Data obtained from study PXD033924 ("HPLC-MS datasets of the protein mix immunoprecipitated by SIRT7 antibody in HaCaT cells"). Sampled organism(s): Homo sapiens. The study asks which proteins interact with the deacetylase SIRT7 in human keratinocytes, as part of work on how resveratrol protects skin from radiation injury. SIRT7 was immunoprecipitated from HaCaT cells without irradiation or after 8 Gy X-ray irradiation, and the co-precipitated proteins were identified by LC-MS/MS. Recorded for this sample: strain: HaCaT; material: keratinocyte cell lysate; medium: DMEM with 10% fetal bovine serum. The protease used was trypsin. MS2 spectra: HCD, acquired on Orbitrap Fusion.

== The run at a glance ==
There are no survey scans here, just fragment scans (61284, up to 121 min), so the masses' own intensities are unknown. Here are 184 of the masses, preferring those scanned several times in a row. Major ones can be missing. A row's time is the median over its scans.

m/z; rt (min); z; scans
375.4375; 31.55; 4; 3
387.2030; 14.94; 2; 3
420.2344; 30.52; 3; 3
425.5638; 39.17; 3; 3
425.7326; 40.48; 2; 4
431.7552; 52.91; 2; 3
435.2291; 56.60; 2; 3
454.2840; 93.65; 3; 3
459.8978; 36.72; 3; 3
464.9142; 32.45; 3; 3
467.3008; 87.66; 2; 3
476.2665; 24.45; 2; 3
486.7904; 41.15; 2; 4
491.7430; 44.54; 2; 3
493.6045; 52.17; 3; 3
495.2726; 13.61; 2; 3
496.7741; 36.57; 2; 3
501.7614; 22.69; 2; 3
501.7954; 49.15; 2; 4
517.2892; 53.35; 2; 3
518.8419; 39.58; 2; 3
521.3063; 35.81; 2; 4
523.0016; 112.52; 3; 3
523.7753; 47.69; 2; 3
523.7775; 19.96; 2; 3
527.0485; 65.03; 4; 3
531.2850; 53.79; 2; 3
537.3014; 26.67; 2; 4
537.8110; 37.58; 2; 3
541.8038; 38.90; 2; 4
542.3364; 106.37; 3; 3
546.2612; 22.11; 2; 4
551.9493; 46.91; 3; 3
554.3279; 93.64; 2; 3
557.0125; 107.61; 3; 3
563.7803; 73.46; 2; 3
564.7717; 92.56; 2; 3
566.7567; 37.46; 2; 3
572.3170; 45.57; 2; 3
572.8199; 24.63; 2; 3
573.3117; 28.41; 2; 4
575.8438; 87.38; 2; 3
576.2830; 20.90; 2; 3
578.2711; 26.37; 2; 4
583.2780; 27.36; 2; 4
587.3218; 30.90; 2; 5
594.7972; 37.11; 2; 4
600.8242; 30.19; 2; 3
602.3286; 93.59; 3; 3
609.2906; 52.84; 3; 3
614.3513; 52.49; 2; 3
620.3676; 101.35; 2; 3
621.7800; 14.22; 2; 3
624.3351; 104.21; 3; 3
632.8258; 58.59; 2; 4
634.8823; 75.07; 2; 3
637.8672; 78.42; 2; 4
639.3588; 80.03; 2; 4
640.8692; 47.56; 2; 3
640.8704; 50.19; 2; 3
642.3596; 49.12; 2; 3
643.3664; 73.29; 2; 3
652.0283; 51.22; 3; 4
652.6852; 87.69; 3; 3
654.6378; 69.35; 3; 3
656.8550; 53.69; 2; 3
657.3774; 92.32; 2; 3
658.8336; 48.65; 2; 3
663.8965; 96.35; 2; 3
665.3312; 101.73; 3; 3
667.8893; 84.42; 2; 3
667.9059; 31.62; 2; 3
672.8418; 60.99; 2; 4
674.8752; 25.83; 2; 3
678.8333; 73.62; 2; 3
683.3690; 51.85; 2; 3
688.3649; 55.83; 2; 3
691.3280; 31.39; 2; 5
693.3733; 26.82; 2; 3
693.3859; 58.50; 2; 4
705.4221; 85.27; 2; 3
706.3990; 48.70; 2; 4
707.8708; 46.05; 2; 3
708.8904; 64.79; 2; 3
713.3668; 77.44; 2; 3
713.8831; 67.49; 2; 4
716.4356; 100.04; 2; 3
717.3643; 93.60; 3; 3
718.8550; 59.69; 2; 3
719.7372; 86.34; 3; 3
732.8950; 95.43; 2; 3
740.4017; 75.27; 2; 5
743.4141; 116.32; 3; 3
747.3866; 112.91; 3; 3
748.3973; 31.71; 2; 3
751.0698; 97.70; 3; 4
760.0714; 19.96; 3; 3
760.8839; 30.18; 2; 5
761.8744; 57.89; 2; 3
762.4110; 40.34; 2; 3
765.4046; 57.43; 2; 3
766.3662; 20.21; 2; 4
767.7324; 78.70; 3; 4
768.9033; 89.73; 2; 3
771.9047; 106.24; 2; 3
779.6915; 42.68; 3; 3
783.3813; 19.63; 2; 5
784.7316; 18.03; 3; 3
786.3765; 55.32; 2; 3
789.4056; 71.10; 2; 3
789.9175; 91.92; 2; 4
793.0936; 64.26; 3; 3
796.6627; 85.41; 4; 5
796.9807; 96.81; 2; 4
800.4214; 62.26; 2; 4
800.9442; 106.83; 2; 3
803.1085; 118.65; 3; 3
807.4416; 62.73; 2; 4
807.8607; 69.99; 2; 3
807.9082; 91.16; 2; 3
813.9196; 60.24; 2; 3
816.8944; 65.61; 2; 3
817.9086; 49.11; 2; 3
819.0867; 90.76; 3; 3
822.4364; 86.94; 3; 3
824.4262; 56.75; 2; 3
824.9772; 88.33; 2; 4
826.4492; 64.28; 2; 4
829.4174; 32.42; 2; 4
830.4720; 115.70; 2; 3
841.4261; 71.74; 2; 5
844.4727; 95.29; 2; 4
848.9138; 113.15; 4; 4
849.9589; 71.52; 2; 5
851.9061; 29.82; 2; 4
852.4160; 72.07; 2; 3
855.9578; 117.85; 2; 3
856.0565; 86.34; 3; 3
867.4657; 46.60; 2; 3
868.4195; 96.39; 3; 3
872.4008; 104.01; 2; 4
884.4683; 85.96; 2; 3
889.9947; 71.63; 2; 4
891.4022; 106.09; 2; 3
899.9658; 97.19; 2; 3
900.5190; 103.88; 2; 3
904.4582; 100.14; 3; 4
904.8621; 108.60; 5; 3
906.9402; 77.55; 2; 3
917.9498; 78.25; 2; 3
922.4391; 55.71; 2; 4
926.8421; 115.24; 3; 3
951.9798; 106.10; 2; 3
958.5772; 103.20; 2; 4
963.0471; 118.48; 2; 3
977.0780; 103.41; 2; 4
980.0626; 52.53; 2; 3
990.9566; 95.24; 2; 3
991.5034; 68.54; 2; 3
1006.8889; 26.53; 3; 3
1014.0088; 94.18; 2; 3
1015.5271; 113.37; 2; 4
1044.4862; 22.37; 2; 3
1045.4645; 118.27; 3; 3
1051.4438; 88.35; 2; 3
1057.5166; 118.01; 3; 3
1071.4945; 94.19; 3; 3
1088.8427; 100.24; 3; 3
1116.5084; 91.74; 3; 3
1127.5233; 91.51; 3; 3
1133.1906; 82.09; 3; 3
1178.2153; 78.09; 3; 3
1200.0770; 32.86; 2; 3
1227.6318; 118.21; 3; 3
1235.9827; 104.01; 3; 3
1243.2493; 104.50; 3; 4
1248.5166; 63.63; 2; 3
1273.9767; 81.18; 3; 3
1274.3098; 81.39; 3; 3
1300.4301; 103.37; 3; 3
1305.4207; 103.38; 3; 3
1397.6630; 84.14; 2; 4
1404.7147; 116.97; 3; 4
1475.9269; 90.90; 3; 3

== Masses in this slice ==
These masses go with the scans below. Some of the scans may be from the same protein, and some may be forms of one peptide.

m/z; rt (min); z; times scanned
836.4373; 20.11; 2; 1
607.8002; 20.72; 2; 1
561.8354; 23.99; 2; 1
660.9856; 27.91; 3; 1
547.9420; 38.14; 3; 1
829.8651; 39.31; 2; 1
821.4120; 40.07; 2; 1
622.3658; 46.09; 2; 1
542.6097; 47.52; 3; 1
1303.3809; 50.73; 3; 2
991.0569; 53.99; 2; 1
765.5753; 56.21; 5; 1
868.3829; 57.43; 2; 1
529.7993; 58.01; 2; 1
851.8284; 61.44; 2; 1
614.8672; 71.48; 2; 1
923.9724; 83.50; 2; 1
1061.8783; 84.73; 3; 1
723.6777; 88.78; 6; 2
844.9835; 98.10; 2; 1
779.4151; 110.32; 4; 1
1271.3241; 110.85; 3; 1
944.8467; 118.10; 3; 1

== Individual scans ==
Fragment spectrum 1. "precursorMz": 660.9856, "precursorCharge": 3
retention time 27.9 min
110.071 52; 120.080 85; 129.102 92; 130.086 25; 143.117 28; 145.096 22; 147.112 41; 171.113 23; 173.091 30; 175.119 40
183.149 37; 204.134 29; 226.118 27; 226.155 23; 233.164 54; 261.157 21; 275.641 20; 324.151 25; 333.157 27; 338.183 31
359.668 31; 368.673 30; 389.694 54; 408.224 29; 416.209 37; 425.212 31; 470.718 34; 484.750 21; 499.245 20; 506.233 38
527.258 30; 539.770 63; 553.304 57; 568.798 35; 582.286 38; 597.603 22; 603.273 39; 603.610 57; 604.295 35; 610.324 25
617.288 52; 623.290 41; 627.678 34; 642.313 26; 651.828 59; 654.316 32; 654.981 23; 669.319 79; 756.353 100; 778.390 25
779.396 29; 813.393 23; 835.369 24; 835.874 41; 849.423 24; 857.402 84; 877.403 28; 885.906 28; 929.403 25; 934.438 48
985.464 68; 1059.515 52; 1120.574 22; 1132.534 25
Interpreted peaks: [(756.353, "y8"), (129.102, "y1-H2O"), (120.080, "F immonium"), (857.402, "y9"), (669.319, "y7"), (985.464, "y11"), (389.694, "b7++"), (110.071, "H immonium"), (934.438, "y19++"), (623.290, "y19+++"), (147.112, "y1"), (582.286, "y6"), (183.149, "a2"), (416.209, "b8-H2O++"), (604.295, "b12-H2O++"), (425.212, "b8++"), (527.258, "b10++"), (173.091, "int AT"), (204.134, "y2"), (408.224, "y4"), (877.403, "y18-NH3++"), (885.906, "y18++"), (226.118, "int PQ"), (1132.534, "y12"), (130.086, "y1-NH3"), (778.390, "b7"), (849.423, "b8"), (654.981, "parent-H2O+++"), (145.096, "int AT-CO")]
Leading candidate: LPQQSHSAFGATSSSSGFGK
Confidence: very strong, 99%
Source protein: ATP-dependent RNA helicase DDX42 (DDX42, Q86XP3)

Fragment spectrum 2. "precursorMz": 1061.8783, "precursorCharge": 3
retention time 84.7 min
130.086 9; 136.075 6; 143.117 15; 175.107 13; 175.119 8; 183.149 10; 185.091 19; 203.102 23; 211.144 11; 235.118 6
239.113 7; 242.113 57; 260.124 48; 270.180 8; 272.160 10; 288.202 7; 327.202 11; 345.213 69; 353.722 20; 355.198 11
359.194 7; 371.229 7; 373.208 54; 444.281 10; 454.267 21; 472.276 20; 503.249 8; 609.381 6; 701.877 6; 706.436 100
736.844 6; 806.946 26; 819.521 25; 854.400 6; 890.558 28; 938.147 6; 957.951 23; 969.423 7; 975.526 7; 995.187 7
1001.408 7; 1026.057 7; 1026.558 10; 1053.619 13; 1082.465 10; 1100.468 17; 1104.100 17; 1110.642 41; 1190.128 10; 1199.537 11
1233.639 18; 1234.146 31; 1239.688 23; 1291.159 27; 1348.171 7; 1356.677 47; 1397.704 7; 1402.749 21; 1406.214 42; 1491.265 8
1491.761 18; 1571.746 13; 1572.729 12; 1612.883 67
Interpreted peaks: [(706.436, "y6"), (345.213, "y6-NH3++"), (1612.883, "y14"), (242.113, "b3-H2O"), (373.208, "b4"), (260.124, "b3"), (1406.214, "y26++"), (1110.642, "y10"), (1234.146, "y23++ 13C"), (890.558, "y8"), (1291.159, "y24++"), (806.946, "y14++"), (819.521, "y7"), (203.102, "b2"), (1239.688, "y11"), (1402.749, "y12"), (454.267, "b5-H2O"), (353.722, "y6++"), (472.276, "b5"), (185.091, "b2-H2O"), (1233.639, "y23++"), (1491.761, "y28++ 13C"), (1104.100, "y20++"), (1571.746, "b16"), (175.107, "a2"), (1053.619, "y9"), (355.198, "b4-H2O"), (211.144, "int PI"), (183.149, "int PI-CO"), (272.160, "int TGI"), (444.281, "a5"), (1026.558, "y18++ 13C"), (1190.128, "y22++"), (503.249, "int PIYE"), (270.180, "int GIV"), (175.119, "y1"), (1491.265, "y28++"), (1348.171, "y25-NH3++"), (1397.704, "y26-NH3++"), (1026.057, "y18++"), (975.526, "y17++"), (371.229, "int TGIV"), (239.113, "int TH"), (288.202, "y2"), (701.877, "y12++"), (736.844, "b15++"), (609.381, "y5"), (136.075, "Y immonium"), (235.118, "int PH")]
Leading candidate: TTGIVMDSGDGVTHTVPIYEGYALPHAILR
Confidence: very strong, 99%
Source protein: Actin, cytoplasmic 1 (ACTB, P60709) (or a close relative)

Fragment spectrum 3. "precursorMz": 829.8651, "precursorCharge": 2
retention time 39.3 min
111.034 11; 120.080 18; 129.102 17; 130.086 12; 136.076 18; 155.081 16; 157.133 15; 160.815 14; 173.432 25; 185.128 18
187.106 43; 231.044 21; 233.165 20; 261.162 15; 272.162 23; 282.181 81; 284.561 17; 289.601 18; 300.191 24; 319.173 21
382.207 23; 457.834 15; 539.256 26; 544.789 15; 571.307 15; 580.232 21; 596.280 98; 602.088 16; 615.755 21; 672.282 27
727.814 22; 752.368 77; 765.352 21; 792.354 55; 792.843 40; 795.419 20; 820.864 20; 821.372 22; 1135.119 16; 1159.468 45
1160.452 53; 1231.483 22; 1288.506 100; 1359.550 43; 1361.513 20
Interpreted peaks: none made
Leading candidate: unknown

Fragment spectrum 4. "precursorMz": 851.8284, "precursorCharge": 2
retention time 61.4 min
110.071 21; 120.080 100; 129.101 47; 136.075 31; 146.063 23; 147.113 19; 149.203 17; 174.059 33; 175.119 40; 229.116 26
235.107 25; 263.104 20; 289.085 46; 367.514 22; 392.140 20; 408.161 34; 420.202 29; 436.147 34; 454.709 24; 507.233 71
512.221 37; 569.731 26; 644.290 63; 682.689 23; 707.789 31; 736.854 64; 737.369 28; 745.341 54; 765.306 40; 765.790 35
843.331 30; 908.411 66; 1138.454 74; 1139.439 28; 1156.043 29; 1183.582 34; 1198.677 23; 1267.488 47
Interpreted peaks: [(120.080, "F immonium"), (1138.454, "y9"), (507.233, "y4"), (908.411, "y7"), (644.290, "y5"), (745.341, "y6"), (1267.488, "y10"), (289.085, "b2"), (175.119, "y1"), (765.306, "y12++"), (512.221, "y8++"), (408.161, "a3"), (436.147, "b3"), (174.059, "b1"), (707.789, "y11++"), (136.075, "Y immonium"), (420.202, "y3"), (569.731, "y9++"), (235.107, "int DF-CO"), (454.709, "y7++"), (146.063, "a1"), (110.071, "H immonium"), (263.104, "int DF")]
Leading candidate: [+42.0106]-MDFEDDYTHSAC[+71.0371]R
Confidence: strong, 90%
Source protein: DBIRD complex subunit ZNF326 (ZNF326, Q5BKZ1)

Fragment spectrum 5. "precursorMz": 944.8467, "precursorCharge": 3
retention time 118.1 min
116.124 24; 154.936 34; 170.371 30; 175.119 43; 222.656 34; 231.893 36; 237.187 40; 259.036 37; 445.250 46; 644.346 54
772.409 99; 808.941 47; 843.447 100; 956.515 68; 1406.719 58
Interpreted peaks: [(843.447, "y8"), (772.409, "y7"), (956.515, "y9"), (644.346, "y6"), (445.250, "y4"), (175.119, "y1")]
Leading candidate: YRAGTLTVEELGATLTSLLAQAQAQAR
Confidence: weak, 60%
Source protein: Epiplakin (EPPK1, P58107), if the peptide is right

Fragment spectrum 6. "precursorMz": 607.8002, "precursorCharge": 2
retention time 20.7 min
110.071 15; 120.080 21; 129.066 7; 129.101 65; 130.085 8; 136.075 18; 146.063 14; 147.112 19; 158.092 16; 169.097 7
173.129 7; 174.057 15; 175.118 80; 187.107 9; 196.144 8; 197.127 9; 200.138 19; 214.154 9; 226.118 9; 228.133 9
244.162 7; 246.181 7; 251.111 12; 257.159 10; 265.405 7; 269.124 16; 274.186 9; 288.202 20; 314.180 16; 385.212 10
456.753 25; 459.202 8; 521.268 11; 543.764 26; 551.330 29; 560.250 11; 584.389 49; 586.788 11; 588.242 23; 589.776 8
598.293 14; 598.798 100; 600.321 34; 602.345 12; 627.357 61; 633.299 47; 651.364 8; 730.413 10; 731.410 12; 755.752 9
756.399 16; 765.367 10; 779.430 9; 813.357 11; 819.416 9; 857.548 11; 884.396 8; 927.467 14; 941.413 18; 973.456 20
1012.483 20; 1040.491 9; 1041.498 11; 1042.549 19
Interpreted peaks: [(598.798, "parent-H2O++"), (175.118, "y1"), (627.357, "y7"), (456.753, "y9++"), (588.242, "b4"), (1012.483, "a10"), (941.413, "b9"), (158.092, "y1-NH3"), (756.399, "y8"), (314.180, "y7++"), (174.057, "b1"), (146.063, "a1"), (1041.498, "b10 13C"), (521.268, "y10++"), (813.357, "b7"), (560.250, "a4"), (257.159, "y2-NH3"), (385.212, "y4-NH3"), (226.118, "int PGA"), (1040.491, "b10"), (228.133, "int AGV"), (274.186, "y2"), (884.396, "b8"), (459.202, "b3")]
Leading candidate: [Acetyl]-MEREPGAAGVR
Confidence: very strong, 99%
Source protein: Nucleolar complex protein 4 homolog (NOC4L, Q9BVI4)

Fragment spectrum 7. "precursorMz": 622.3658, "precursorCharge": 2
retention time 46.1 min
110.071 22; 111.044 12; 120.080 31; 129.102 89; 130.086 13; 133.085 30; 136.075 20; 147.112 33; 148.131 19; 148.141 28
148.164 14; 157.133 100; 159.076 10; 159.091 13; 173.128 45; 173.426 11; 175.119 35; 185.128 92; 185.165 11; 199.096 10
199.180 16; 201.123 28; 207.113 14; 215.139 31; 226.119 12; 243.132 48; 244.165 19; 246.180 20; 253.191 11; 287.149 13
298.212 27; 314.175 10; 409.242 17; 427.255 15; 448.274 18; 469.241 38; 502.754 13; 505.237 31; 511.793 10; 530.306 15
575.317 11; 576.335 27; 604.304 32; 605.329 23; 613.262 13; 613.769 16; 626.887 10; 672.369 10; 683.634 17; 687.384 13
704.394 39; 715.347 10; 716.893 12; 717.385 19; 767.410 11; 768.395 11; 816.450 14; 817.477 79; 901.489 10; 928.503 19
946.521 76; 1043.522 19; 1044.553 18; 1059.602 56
Interpreted peaks: [(157.133, "a2"), (185.128, "b2"), (129.102, "y1-H2O"), (817.477, "y7"), (946.521, "y8"), (1059.602, "y9"), (243.132, "int LE"), (173.128, "int TV-CO"), (704.394, "y6"), (147.112, "y1"), (215.139, "int LE-CO"), (201.123, "int TV"), (576.335, "y5"), (298.212, "b3"), (246.180, "y2"), (928.503, "y8-H2O"), (448.274, "y4"), (409.242, "y7++"), (530.306, "y9++"), (427.255, "b4"), (130.086, "y1-NH3")]
Leading candidate: ALLELQQTTVK
Confidence: very strong, 99%
Source protein: BRCA2-interacting transcriptional repressor EMSY (EMSY, Q7Z589)

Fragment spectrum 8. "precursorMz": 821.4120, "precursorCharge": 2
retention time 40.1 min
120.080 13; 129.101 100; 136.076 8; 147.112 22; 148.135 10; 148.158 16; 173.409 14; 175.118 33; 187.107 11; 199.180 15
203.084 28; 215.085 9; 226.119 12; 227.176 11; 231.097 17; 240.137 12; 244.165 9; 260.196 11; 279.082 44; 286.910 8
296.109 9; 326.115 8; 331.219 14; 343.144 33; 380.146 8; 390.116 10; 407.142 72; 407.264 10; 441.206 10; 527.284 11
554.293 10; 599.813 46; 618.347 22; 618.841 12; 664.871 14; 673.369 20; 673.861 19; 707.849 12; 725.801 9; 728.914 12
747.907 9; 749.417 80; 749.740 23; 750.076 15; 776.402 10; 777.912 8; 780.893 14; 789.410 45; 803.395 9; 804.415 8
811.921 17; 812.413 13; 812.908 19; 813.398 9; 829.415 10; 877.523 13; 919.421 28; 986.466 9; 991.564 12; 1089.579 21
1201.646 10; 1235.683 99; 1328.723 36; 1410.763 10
Interpreted peaks: [(129.101, "y1-H2O"), (1235.683, "y11"), (749.417, "y7"), (407.142, "b3"), (789.410, "parent-CH4SO++"), (279.082, "b2"), (343.144, "b3-CH4SO"), (147.112, "y1"), (618.347, "y11++"), (673.369, "y12-H2O++"), (673.861, "y12-NH3++"), (812.908, "parent-NH3++"), (120.080, "F immonium"), (812.413, "parent-H2O++"), (877.523, "y8"), (991.564, "y9"), (260.196, "y2"), (407.264, "y3"), (390.116, "b3-NH3"), (215.085, "b2-CH4SO")]
Leading candidate: M[Oxidation]MQPFNKPSGTFIK
Confidence: weak, 60%
Could also be: MM[Oxidation]QPFNKPSGTFIK (very weak, 35%)
The site of the modification is ambiguous.
Source protein: DBIRD complex subunit ZNF326 (ZNF326, Q5BKZ1)

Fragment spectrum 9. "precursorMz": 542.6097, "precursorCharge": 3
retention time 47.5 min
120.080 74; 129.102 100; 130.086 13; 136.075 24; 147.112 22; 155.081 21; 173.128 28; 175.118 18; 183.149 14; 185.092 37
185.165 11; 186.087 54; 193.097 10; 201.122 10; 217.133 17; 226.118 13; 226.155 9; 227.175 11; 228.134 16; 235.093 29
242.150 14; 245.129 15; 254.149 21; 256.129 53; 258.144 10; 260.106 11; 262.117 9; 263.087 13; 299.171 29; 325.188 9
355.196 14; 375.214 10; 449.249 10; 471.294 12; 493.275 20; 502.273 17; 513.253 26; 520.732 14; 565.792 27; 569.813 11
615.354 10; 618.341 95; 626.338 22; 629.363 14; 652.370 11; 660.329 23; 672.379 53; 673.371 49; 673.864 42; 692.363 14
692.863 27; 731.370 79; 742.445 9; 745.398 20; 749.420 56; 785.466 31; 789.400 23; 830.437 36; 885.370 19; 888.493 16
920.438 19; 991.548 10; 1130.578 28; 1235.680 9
Interpreted peaks: [(129.102, "y1-H2O"), (618.341, "y11++"), (120.080, "F immonium"), (749.420, "y7"), (673.371, "y12-H2O++"), (673.864, "y12-NH3++"), (235.093, "a2"), (147.112, "y1"), (130.086, "y1-NH3"), (263.087, "b2"), (652.370, "y6"), (569.813, "y10++"), (375.214, "y7++"), (991.548, "y9"), (1235.680, "y11")]
Leading candidate: MMQPFNKPSGTFIK
Confidence: very strong, 99%
Source protein: DBIRD complex subunit ZNF326 (ZNF326, Q5BKZ1)
Further peaks fit a co-eluting peptide: KIPGVPIMYISNHR/3 at m/z 542.30, with y1 175.118, y4 513.253, y5 626.338, y6 789.400, y7 920.438, y9 1130.578

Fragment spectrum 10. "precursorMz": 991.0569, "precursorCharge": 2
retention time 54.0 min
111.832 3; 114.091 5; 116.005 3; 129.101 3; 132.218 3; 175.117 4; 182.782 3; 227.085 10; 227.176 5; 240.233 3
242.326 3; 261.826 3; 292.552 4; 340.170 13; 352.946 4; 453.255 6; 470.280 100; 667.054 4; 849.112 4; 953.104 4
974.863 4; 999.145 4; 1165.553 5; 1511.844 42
Interpreted peaks: none made
Leading candidate: unidentified

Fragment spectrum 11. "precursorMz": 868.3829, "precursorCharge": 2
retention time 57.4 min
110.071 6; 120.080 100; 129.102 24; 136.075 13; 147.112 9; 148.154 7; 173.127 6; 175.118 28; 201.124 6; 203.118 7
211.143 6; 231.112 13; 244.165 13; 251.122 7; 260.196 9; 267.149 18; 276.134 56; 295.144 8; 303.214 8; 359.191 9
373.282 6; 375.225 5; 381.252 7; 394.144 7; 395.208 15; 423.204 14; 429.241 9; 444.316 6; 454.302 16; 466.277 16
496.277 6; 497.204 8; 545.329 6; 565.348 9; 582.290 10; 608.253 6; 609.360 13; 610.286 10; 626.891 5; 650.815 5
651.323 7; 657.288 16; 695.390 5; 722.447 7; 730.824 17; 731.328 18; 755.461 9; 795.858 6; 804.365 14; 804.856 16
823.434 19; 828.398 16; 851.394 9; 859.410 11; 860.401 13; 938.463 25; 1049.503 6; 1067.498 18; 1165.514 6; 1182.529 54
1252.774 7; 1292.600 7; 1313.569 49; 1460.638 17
Interpreted peaks: [(120.080, "F immonium"), (276.134, "b3"), (1182.529, "y9"), (1313.569, "y10"), (175.118, "y1"), (938.463, "y7"), (823.434, "y6"), (731.328, "y11++ 13C"), (1067.498, "y8"), (267.149, "int FF-CO"), (730.824, "y11++"), (1460.638, "y11"), (466.277, "y3"), (657.288, "y10++"), (395.208, "a4"), (804.365, "y12++"), (423.204, "b4"), (136.075, "Y immonium"), (565.348, "y4"), (295.144, "int FF"), (303.214, "y2"), (394.144, "int FMD"), (1049.503, "y8-H2O"), (1165.514, "y9-NH3")]
Leading candidate: GAFFMDEDEEVYKR
Confidence: very strong, 99%
Source protein: Microfibrillar-associated protein 1 (MFAP1, P55081)

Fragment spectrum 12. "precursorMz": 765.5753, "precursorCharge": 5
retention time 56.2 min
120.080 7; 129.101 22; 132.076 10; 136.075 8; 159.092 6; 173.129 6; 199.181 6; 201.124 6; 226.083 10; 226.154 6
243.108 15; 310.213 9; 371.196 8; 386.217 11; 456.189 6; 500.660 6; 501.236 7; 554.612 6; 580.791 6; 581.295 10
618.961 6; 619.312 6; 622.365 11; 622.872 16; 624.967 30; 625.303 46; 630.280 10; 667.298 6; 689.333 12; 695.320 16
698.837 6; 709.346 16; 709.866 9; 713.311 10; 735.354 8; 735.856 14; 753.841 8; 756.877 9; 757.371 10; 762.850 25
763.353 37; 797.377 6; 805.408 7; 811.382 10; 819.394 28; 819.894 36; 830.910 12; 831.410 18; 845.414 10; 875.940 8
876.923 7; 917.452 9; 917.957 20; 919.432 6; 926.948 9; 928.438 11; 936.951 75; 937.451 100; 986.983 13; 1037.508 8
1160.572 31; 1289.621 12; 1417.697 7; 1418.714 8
Interpreted peaks: none made
Leading candidate: unknown

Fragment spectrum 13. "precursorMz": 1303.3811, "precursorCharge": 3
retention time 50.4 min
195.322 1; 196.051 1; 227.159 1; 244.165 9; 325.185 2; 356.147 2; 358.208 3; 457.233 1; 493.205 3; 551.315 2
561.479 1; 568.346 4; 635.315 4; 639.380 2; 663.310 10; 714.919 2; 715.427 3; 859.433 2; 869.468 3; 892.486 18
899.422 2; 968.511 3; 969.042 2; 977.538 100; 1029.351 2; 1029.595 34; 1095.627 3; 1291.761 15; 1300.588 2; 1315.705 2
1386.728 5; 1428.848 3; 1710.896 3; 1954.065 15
Interpreted peaks: none made
Leading candidate: unknown

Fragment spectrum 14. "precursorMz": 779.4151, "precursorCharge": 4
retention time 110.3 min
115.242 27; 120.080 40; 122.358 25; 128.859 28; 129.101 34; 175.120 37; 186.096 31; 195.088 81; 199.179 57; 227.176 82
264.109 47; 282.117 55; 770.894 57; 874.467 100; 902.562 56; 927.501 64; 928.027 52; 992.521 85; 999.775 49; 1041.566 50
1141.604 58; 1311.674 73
Interpreted peaks: [(874.467, "y22+++"), (195.088, "b2"), (927.501, "y15++"), (1141.604, "y19++"), (282.117, "b3"), (1041.566, "y17++"), (264.109, "b3-H2O"), (120.080, "F immonium"), (175.120, "y1")]
Leading candidate: GHSVLPLEEAVEGFKEQIQNQLDHLKR
Confidence: strong, 90%
Source protein: Zinc finger protein RFP (TRIM27, P14373)

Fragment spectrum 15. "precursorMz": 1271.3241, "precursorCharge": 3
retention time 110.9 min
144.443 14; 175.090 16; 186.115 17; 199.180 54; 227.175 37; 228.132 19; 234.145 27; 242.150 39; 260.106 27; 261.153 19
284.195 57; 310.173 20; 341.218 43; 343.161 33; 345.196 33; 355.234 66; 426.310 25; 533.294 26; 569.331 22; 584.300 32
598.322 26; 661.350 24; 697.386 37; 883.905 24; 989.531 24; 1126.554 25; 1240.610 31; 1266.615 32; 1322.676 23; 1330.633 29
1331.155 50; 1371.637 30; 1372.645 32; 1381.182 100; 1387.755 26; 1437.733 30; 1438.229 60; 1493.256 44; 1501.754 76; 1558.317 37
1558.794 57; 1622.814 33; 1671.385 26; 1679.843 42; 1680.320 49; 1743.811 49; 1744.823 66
Interpreted peaks: [(1381.182, "y25++"), (1501.754, "y27++"), (355.234, "b4"), (1438.229, "y26++ 13C"), (284.195, "b3"), (199.180, "a2"), (1493.256, "y27-NH3++"), (341.218, "int IGAV"), (1679.843, "y30++"), (242.150, "int QI"), (697.386, "b7"), (227.175, "b2"), (343.161, "int VDQ"), (1266.615, "y23++"), (1372.645, "y25-NH3++"), (1437.733, "y26++"), (1330.633, "y24++"), (234.145, "y2"), (533.294, "y5"), (989.531, "y9"), (661.350, "y6"), (569.331, "b6")]
Leading candidate: IIGAVDQIQLTQAQLEERQ[Deamidated]AEMEGAVQSIQGELSK
Confidence: weak, 40%
Could also be: IIGAVDQIQLTQAQ[Deamidated]LEERQAEMEGAVQSIQGELSK (very weak, 35%)
The site of the modification is ambiguous.
Source protein: Caveolae-associated protein 1 (CAVIN1, Q6NZI2), if the peptide is right

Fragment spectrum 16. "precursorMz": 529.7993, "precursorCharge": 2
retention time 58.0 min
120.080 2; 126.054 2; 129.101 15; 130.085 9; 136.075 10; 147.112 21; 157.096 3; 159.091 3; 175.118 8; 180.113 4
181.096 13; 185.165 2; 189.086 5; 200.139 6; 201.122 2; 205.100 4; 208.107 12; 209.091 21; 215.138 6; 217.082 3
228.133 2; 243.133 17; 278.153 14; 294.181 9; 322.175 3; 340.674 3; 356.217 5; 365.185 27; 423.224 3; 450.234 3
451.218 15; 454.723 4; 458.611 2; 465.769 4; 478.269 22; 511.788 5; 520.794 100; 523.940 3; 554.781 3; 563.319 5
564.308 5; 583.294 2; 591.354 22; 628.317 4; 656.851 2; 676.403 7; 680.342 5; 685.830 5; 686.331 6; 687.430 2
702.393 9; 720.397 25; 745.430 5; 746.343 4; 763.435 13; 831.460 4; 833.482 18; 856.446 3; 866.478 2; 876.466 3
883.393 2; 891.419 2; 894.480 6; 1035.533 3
Interpreted peaks: [(520.794, "parent-H2O++"), (365.185, "y3"), (720.397, "y6"), (478.269, "y4"), (591.354, "y5"), (209.091, "b2-NH3"), (147.112, "y1"), (833.482, "y7"), (243.133, "int IE"), (451.218, "b4-NH3"), (129.101, "y1-H2O"), (278.153, "y2"), (763.435, "b7-H2O"), (208.107, "b2-H2O"), (130.085, "y1-NH3"), (676.403, "b6-H2O"), (894.480, "b8-H2O"), (215.138, "int IE-CO"), (356.217, "int IEL"), (564.308, "b5-NH3"), (563.319, "b5-H2O"), (465.769, "y8++"), (450.234, "b4-H2O"), (322.175, "b3-NH3"), (201.122, "int LS")]
Leading candidate: QPIELLSMK
Confidence: very strong, 99%
Source protein: Pre-mRNA-splicing factor SPF27 (BCAS2, O75934)

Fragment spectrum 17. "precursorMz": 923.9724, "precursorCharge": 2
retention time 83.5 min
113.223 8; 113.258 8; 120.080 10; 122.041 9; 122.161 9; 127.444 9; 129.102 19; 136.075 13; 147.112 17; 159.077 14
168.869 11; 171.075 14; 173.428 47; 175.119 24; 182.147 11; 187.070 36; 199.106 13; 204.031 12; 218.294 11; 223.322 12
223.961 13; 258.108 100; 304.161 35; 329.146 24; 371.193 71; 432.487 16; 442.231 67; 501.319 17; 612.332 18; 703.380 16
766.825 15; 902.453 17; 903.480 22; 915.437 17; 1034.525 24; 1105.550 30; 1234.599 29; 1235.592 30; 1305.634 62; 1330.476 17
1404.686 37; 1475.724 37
Interpreted peaks: none made
Leading candidate: unidentified

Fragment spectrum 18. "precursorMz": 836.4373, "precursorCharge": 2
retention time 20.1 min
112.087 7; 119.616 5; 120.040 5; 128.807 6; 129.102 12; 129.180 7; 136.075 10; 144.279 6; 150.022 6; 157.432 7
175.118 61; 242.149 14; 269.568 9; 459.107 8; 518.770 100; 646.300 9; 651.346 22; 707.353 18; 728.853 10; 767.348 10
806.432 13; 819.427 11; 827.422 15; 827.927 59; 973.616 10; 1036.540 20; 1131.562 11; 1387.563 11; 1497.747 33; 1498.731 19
Interpreted peaks: none made
Leading candidate: no peptide assigned

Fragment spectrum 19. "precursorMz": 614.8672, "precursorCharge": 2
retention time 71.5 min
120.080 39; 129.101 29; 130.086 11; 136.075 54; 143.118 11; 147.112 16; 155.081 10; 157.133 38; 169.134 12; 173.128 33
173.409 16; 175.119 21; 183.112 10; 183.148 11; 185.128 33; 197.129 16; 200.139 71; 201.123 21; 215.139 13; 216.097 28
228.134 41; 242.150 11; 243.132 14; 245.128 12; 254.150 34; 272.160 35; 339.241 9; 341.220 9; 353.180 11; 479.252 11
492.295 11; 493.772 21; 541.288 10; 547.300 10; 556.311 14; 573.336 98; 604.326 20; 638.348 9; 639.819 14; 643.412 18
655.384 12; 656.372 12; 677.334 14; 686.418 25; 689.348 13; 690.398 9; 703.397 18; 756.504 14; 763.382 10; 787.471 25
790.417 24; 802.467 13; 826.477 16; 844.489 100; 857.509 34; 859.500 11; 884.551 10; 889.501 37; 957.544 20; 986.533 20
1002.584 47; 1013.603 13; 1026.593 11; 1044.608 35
Interpreted peaks: [(844.489, "y8"), (573.336, "y5"), (157.133, "a2"), (1044.608, "y10"), (272.160, "b3"), (254.150, "b3-H2O"), (185.128, "b2"), (787.471, "y7"), (686.418, "y6"), (175.119, "y1"), (826.477, "y8-H2O"), (556.311, "y5-NH3"), (1026.593, "y10-H2O")]
Leading candidate: ALSLGTIPSLTR
Confidence: very strong, 99%
Source protein: Transmembrane protein 201 (TMEM201, Q5SNT2)

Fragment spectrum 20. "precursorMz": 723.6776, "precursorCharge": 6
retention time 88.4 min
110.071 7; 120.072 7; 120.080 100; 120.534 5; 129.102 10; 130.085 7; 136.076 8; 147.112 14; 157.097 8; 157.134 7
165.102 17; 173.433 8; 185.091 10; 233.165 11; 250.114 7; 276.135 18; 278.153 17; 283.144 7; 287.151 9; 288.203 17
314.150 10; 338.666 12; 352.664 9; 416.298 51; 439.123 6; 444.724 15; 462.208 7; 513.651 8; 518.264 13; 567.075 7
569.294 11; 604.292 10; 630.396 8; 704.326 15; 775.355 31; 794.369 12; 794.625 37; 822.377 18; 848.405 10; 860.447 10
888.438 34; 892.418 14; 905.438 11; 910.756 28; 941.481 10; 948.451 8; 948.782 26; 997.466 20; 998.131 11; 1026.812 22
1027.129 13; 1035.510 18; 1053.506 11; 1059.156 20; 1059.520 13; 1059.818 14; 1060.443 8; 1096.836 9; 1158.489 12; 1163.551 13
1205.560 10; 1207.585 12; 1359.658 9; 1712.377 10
Interpreted peaks: [(120.080, "F immonium"), (888.438, "b7"), (775.355, "b6"), (997.466, "b17-H2O++"), (1035.510, "b8"), (288.203, "y2"), (704.326, "b5"), (444.724, "b7++"), (518.264, "b8++"), (860.447, "a7"), (848.405, "y14-H2O++"), (352.664, "b5++"), (287.151, "b2-NH3"), (110.071, "H immonium")]
Leading candidate: FRC[+71.0371]PEALFQPSFLGMESC[+71.0371]GIHETTFNSIMKC[+71.0371]DVDIR selected as M+2
Confidence: weak, 60%
Source protein: Actin, cytoplasmic 1 (ACTB, P60709) (or a close relative), if the peptide is right

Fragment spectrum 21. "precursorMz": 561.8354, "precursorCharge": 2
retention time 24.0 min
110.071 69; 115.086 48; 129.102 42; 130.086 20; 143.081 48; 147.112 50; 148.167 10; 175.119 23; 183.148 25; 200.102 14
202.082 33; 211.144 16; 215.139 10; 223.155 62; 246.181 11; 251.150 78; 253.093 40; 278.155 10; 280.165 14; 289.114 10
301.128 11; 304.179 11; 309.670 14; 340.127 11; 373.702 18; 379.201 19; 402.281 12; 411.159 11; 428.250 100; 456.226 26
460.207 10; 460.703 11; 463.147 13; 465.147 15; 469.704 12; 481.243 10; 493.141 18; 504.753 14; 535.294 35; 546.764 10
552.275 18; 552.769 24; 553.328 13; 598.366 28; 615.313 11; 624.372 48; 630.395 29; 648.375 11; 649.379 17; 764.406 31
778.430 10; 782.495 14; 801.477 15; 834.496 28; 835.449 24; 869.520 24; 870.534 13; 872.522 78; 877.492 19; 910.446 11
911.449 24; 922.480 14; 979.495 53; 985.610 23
Interpreted peaks: [(428.250, "y8-NH3++"), (251.150, "b2"), (872.522, "y8"), (110.071, "H immonium"), (223.155, "a2"), (147.112, "y1"), (129.102, "y1-H2O"), (535.294, "b5"), (764.406, "b7"), (985.610, "y9"), (130.086, "y1-NH3"), (877.492, "b8"), (373.702, "b7-H2O++"), (801.477, "y7"), (309.670, "b6-H2O++"), (553.328, "parent-NH3++"), (304.179, "b3-H2O"), (246.181, "y2")]
Leading candidate: HLANVTQLVK
Confidence: very strong, 99%
Source protein: Zinc finger protein RFP (TRIM27, P14373)

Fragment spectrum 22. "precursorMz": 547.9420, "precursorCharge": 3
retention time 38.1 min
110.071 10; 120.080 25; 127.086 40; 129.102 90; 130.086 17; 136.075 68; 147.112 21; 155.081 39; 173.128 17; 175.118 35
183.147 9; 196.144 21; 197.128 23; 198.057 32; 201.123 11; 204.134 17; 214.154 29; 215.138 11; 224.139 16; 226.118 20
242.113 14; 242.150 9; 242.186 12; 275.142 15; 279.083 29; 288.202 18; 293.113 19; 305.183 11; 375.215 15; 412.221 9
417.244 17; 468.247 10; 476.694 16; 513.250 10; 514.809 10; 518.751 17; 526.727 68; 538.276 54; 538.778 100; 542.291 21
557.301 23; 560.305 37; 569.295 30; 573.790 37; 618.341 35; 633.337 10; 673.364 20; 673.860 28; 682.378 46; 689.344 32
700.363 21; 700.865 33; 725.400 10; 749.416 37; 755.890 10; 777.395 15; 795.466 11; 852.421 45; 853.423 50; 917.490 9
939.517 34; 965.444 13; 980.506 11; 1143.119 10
Against scan 9, the neutral mass is about 16.00 Da heavier. The peaks in common include scan 9's y1, y7, y7++ and y11++. Shifted by that mass: scan 9's b2 to 279.083.
Interpreted peaks: [(129.102, "y1-H2O"), (682.378, "y12++"), (749.416, "y7"), (618.341, "y11++"), (279.083, "b2"), (673.860, "y12-NH3++"), (120.080, "F immonium"), (147.112, "y1"), (673.364, "y12-H2O++"), (130.086, "y1-NH3"), (204.134, "y3++"), (375.215, "y7++"), (242.186, "y2-H2O"), (755.890, "y13++")]
Leading candidate: MM[Oxidation]QPFNKPSGTFIK
Confidence: moderate, 75%
Could also be: M[Oxidation]MQPFNKPSGTFIK (very weak, 15%)
The site of the modification is ambiguous.
Source protein: DBIRD complex subunit ZNF326 (ZNF326, Q5BKZ1)

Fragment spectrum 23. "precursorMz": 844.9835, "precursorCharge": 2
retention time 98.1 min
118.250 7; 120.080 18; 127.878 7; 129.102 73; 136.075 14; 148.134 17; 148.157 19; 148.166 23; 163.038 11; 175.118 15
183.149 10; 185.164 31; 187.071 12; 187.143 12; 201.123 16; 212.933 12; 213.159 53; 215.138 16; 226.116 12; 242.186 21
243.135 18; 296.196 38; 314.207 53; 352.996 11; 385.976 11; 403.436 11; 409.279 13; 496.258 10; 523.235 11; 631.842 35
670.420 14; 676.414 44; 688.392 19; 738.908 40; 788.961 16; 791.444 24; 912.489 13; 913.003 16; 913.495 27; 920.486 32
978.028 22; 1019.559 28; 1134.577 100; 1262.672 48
Interpreted peaks: [(1134.577, "y10"), (314.207, "b3"), (213.159, "b2"), (1262.672, "y11"), (676.414, "y6"), (738.908, "y13++"), (296.196, "b3-H2O"), (631.842, "y11++"), (920.486, "y8"), (185.164, "a2"), (1019.559, "y9"), (791.444, "y7"), (242.186, "int LK"), (688.392, "y12++"), (120.080, "F immonium"), (215.138, "int TL"), (201.123, "int VT"), (175.118, "y1"), (670.420, "b6"), (409.279, "b4-H2O"), (187.143, "int TL-CO")]
Leading candidate: LVTLKDVEDGAFLLR
Confidence: very strong, 99%
Source protein: Sickle tail protein homolog (KIAA1217, Q5T5P2)

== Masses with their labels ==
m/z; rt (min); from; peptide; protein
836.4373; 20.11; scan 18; no label; -
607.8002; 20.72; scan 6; [Acetyl]-MEREPGAAGVR; NOC4L
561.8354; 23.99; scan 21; HLANVTQLVK; TRIM27
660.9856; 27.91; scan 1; LPQQSHSAFGATSSSSGFGK; DDX42
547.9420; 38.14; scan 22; MM[Oxidation]QPFNKPSGTFIK (site uncertain); ZNF326
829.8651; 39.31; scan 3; no label; -
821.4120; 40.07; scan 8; M[Oxidation]MQPFNKPSGTFIK (site uncertain); ZNF326
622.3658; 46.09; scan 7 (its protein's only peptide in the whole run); ALLELQQTTVK; EMSY (rests on one peptide)
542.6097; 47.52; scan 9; MMQPFNKPSGTFIK; ZNF326
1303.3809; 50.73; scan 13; no label; -
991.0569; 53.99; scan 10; no label; -
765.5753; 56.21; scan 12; no label; -
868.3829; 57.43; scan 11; GAFFMDEDEEVYKR; MFAP1
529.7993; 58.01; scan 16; QPIELLSMK; BCAS2
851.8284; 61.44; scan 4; [+42.0106]-MDFEDDYTHSAC[+71.0371]R; ZNF326
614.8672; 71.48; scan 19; ALSLGTIPSLTR; TMEM201
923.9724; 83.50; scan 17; no label; -
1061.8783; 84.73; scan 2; TTGIVMDSGDGVTHTVPIYEGYALPHAILR; ACTB (or a close relative)
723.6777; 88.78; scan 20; FRC[+71.0371]PEALFQPSFLGMESC[+71.0371]GIHETTFNSIMKC[+71.0371]DVDIR selected as M+2 (uncertain); ACTB (or a close relative), if the peptide is right
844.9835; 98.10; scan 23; LVTLKDVEDGAFLLR; KIAA1217
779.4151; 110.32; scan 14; GHSVLPLEEAVEGFKEQIQNQLDHLKR; TRIM27
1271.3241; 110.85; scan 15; IIGAVDQIQLTQAQLEERQ[Deamidated]AEMEGAVQSIQGELSK (only a guess); CAVIN1, if the peptide is right
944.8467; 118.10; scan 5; YRAGTLTVEELGATLTSLLAQAQAQAR (uncertain); EPPK1, if the peptide is right

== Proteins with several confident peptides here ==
- Scans 4, 8, 9 and 22: 2 peptides of DBIRD complex subunit ZNF326 (ZNF326, Q5BKZ1). These scans cover residues 1-13 and 241-254 of its 582 residues.
- Scans 14 and 21: 2 peptides of Zinc finger protein RFP (TRIM27, P14373). These scans cover residues 70-79 and 126-152 of its 513 residues.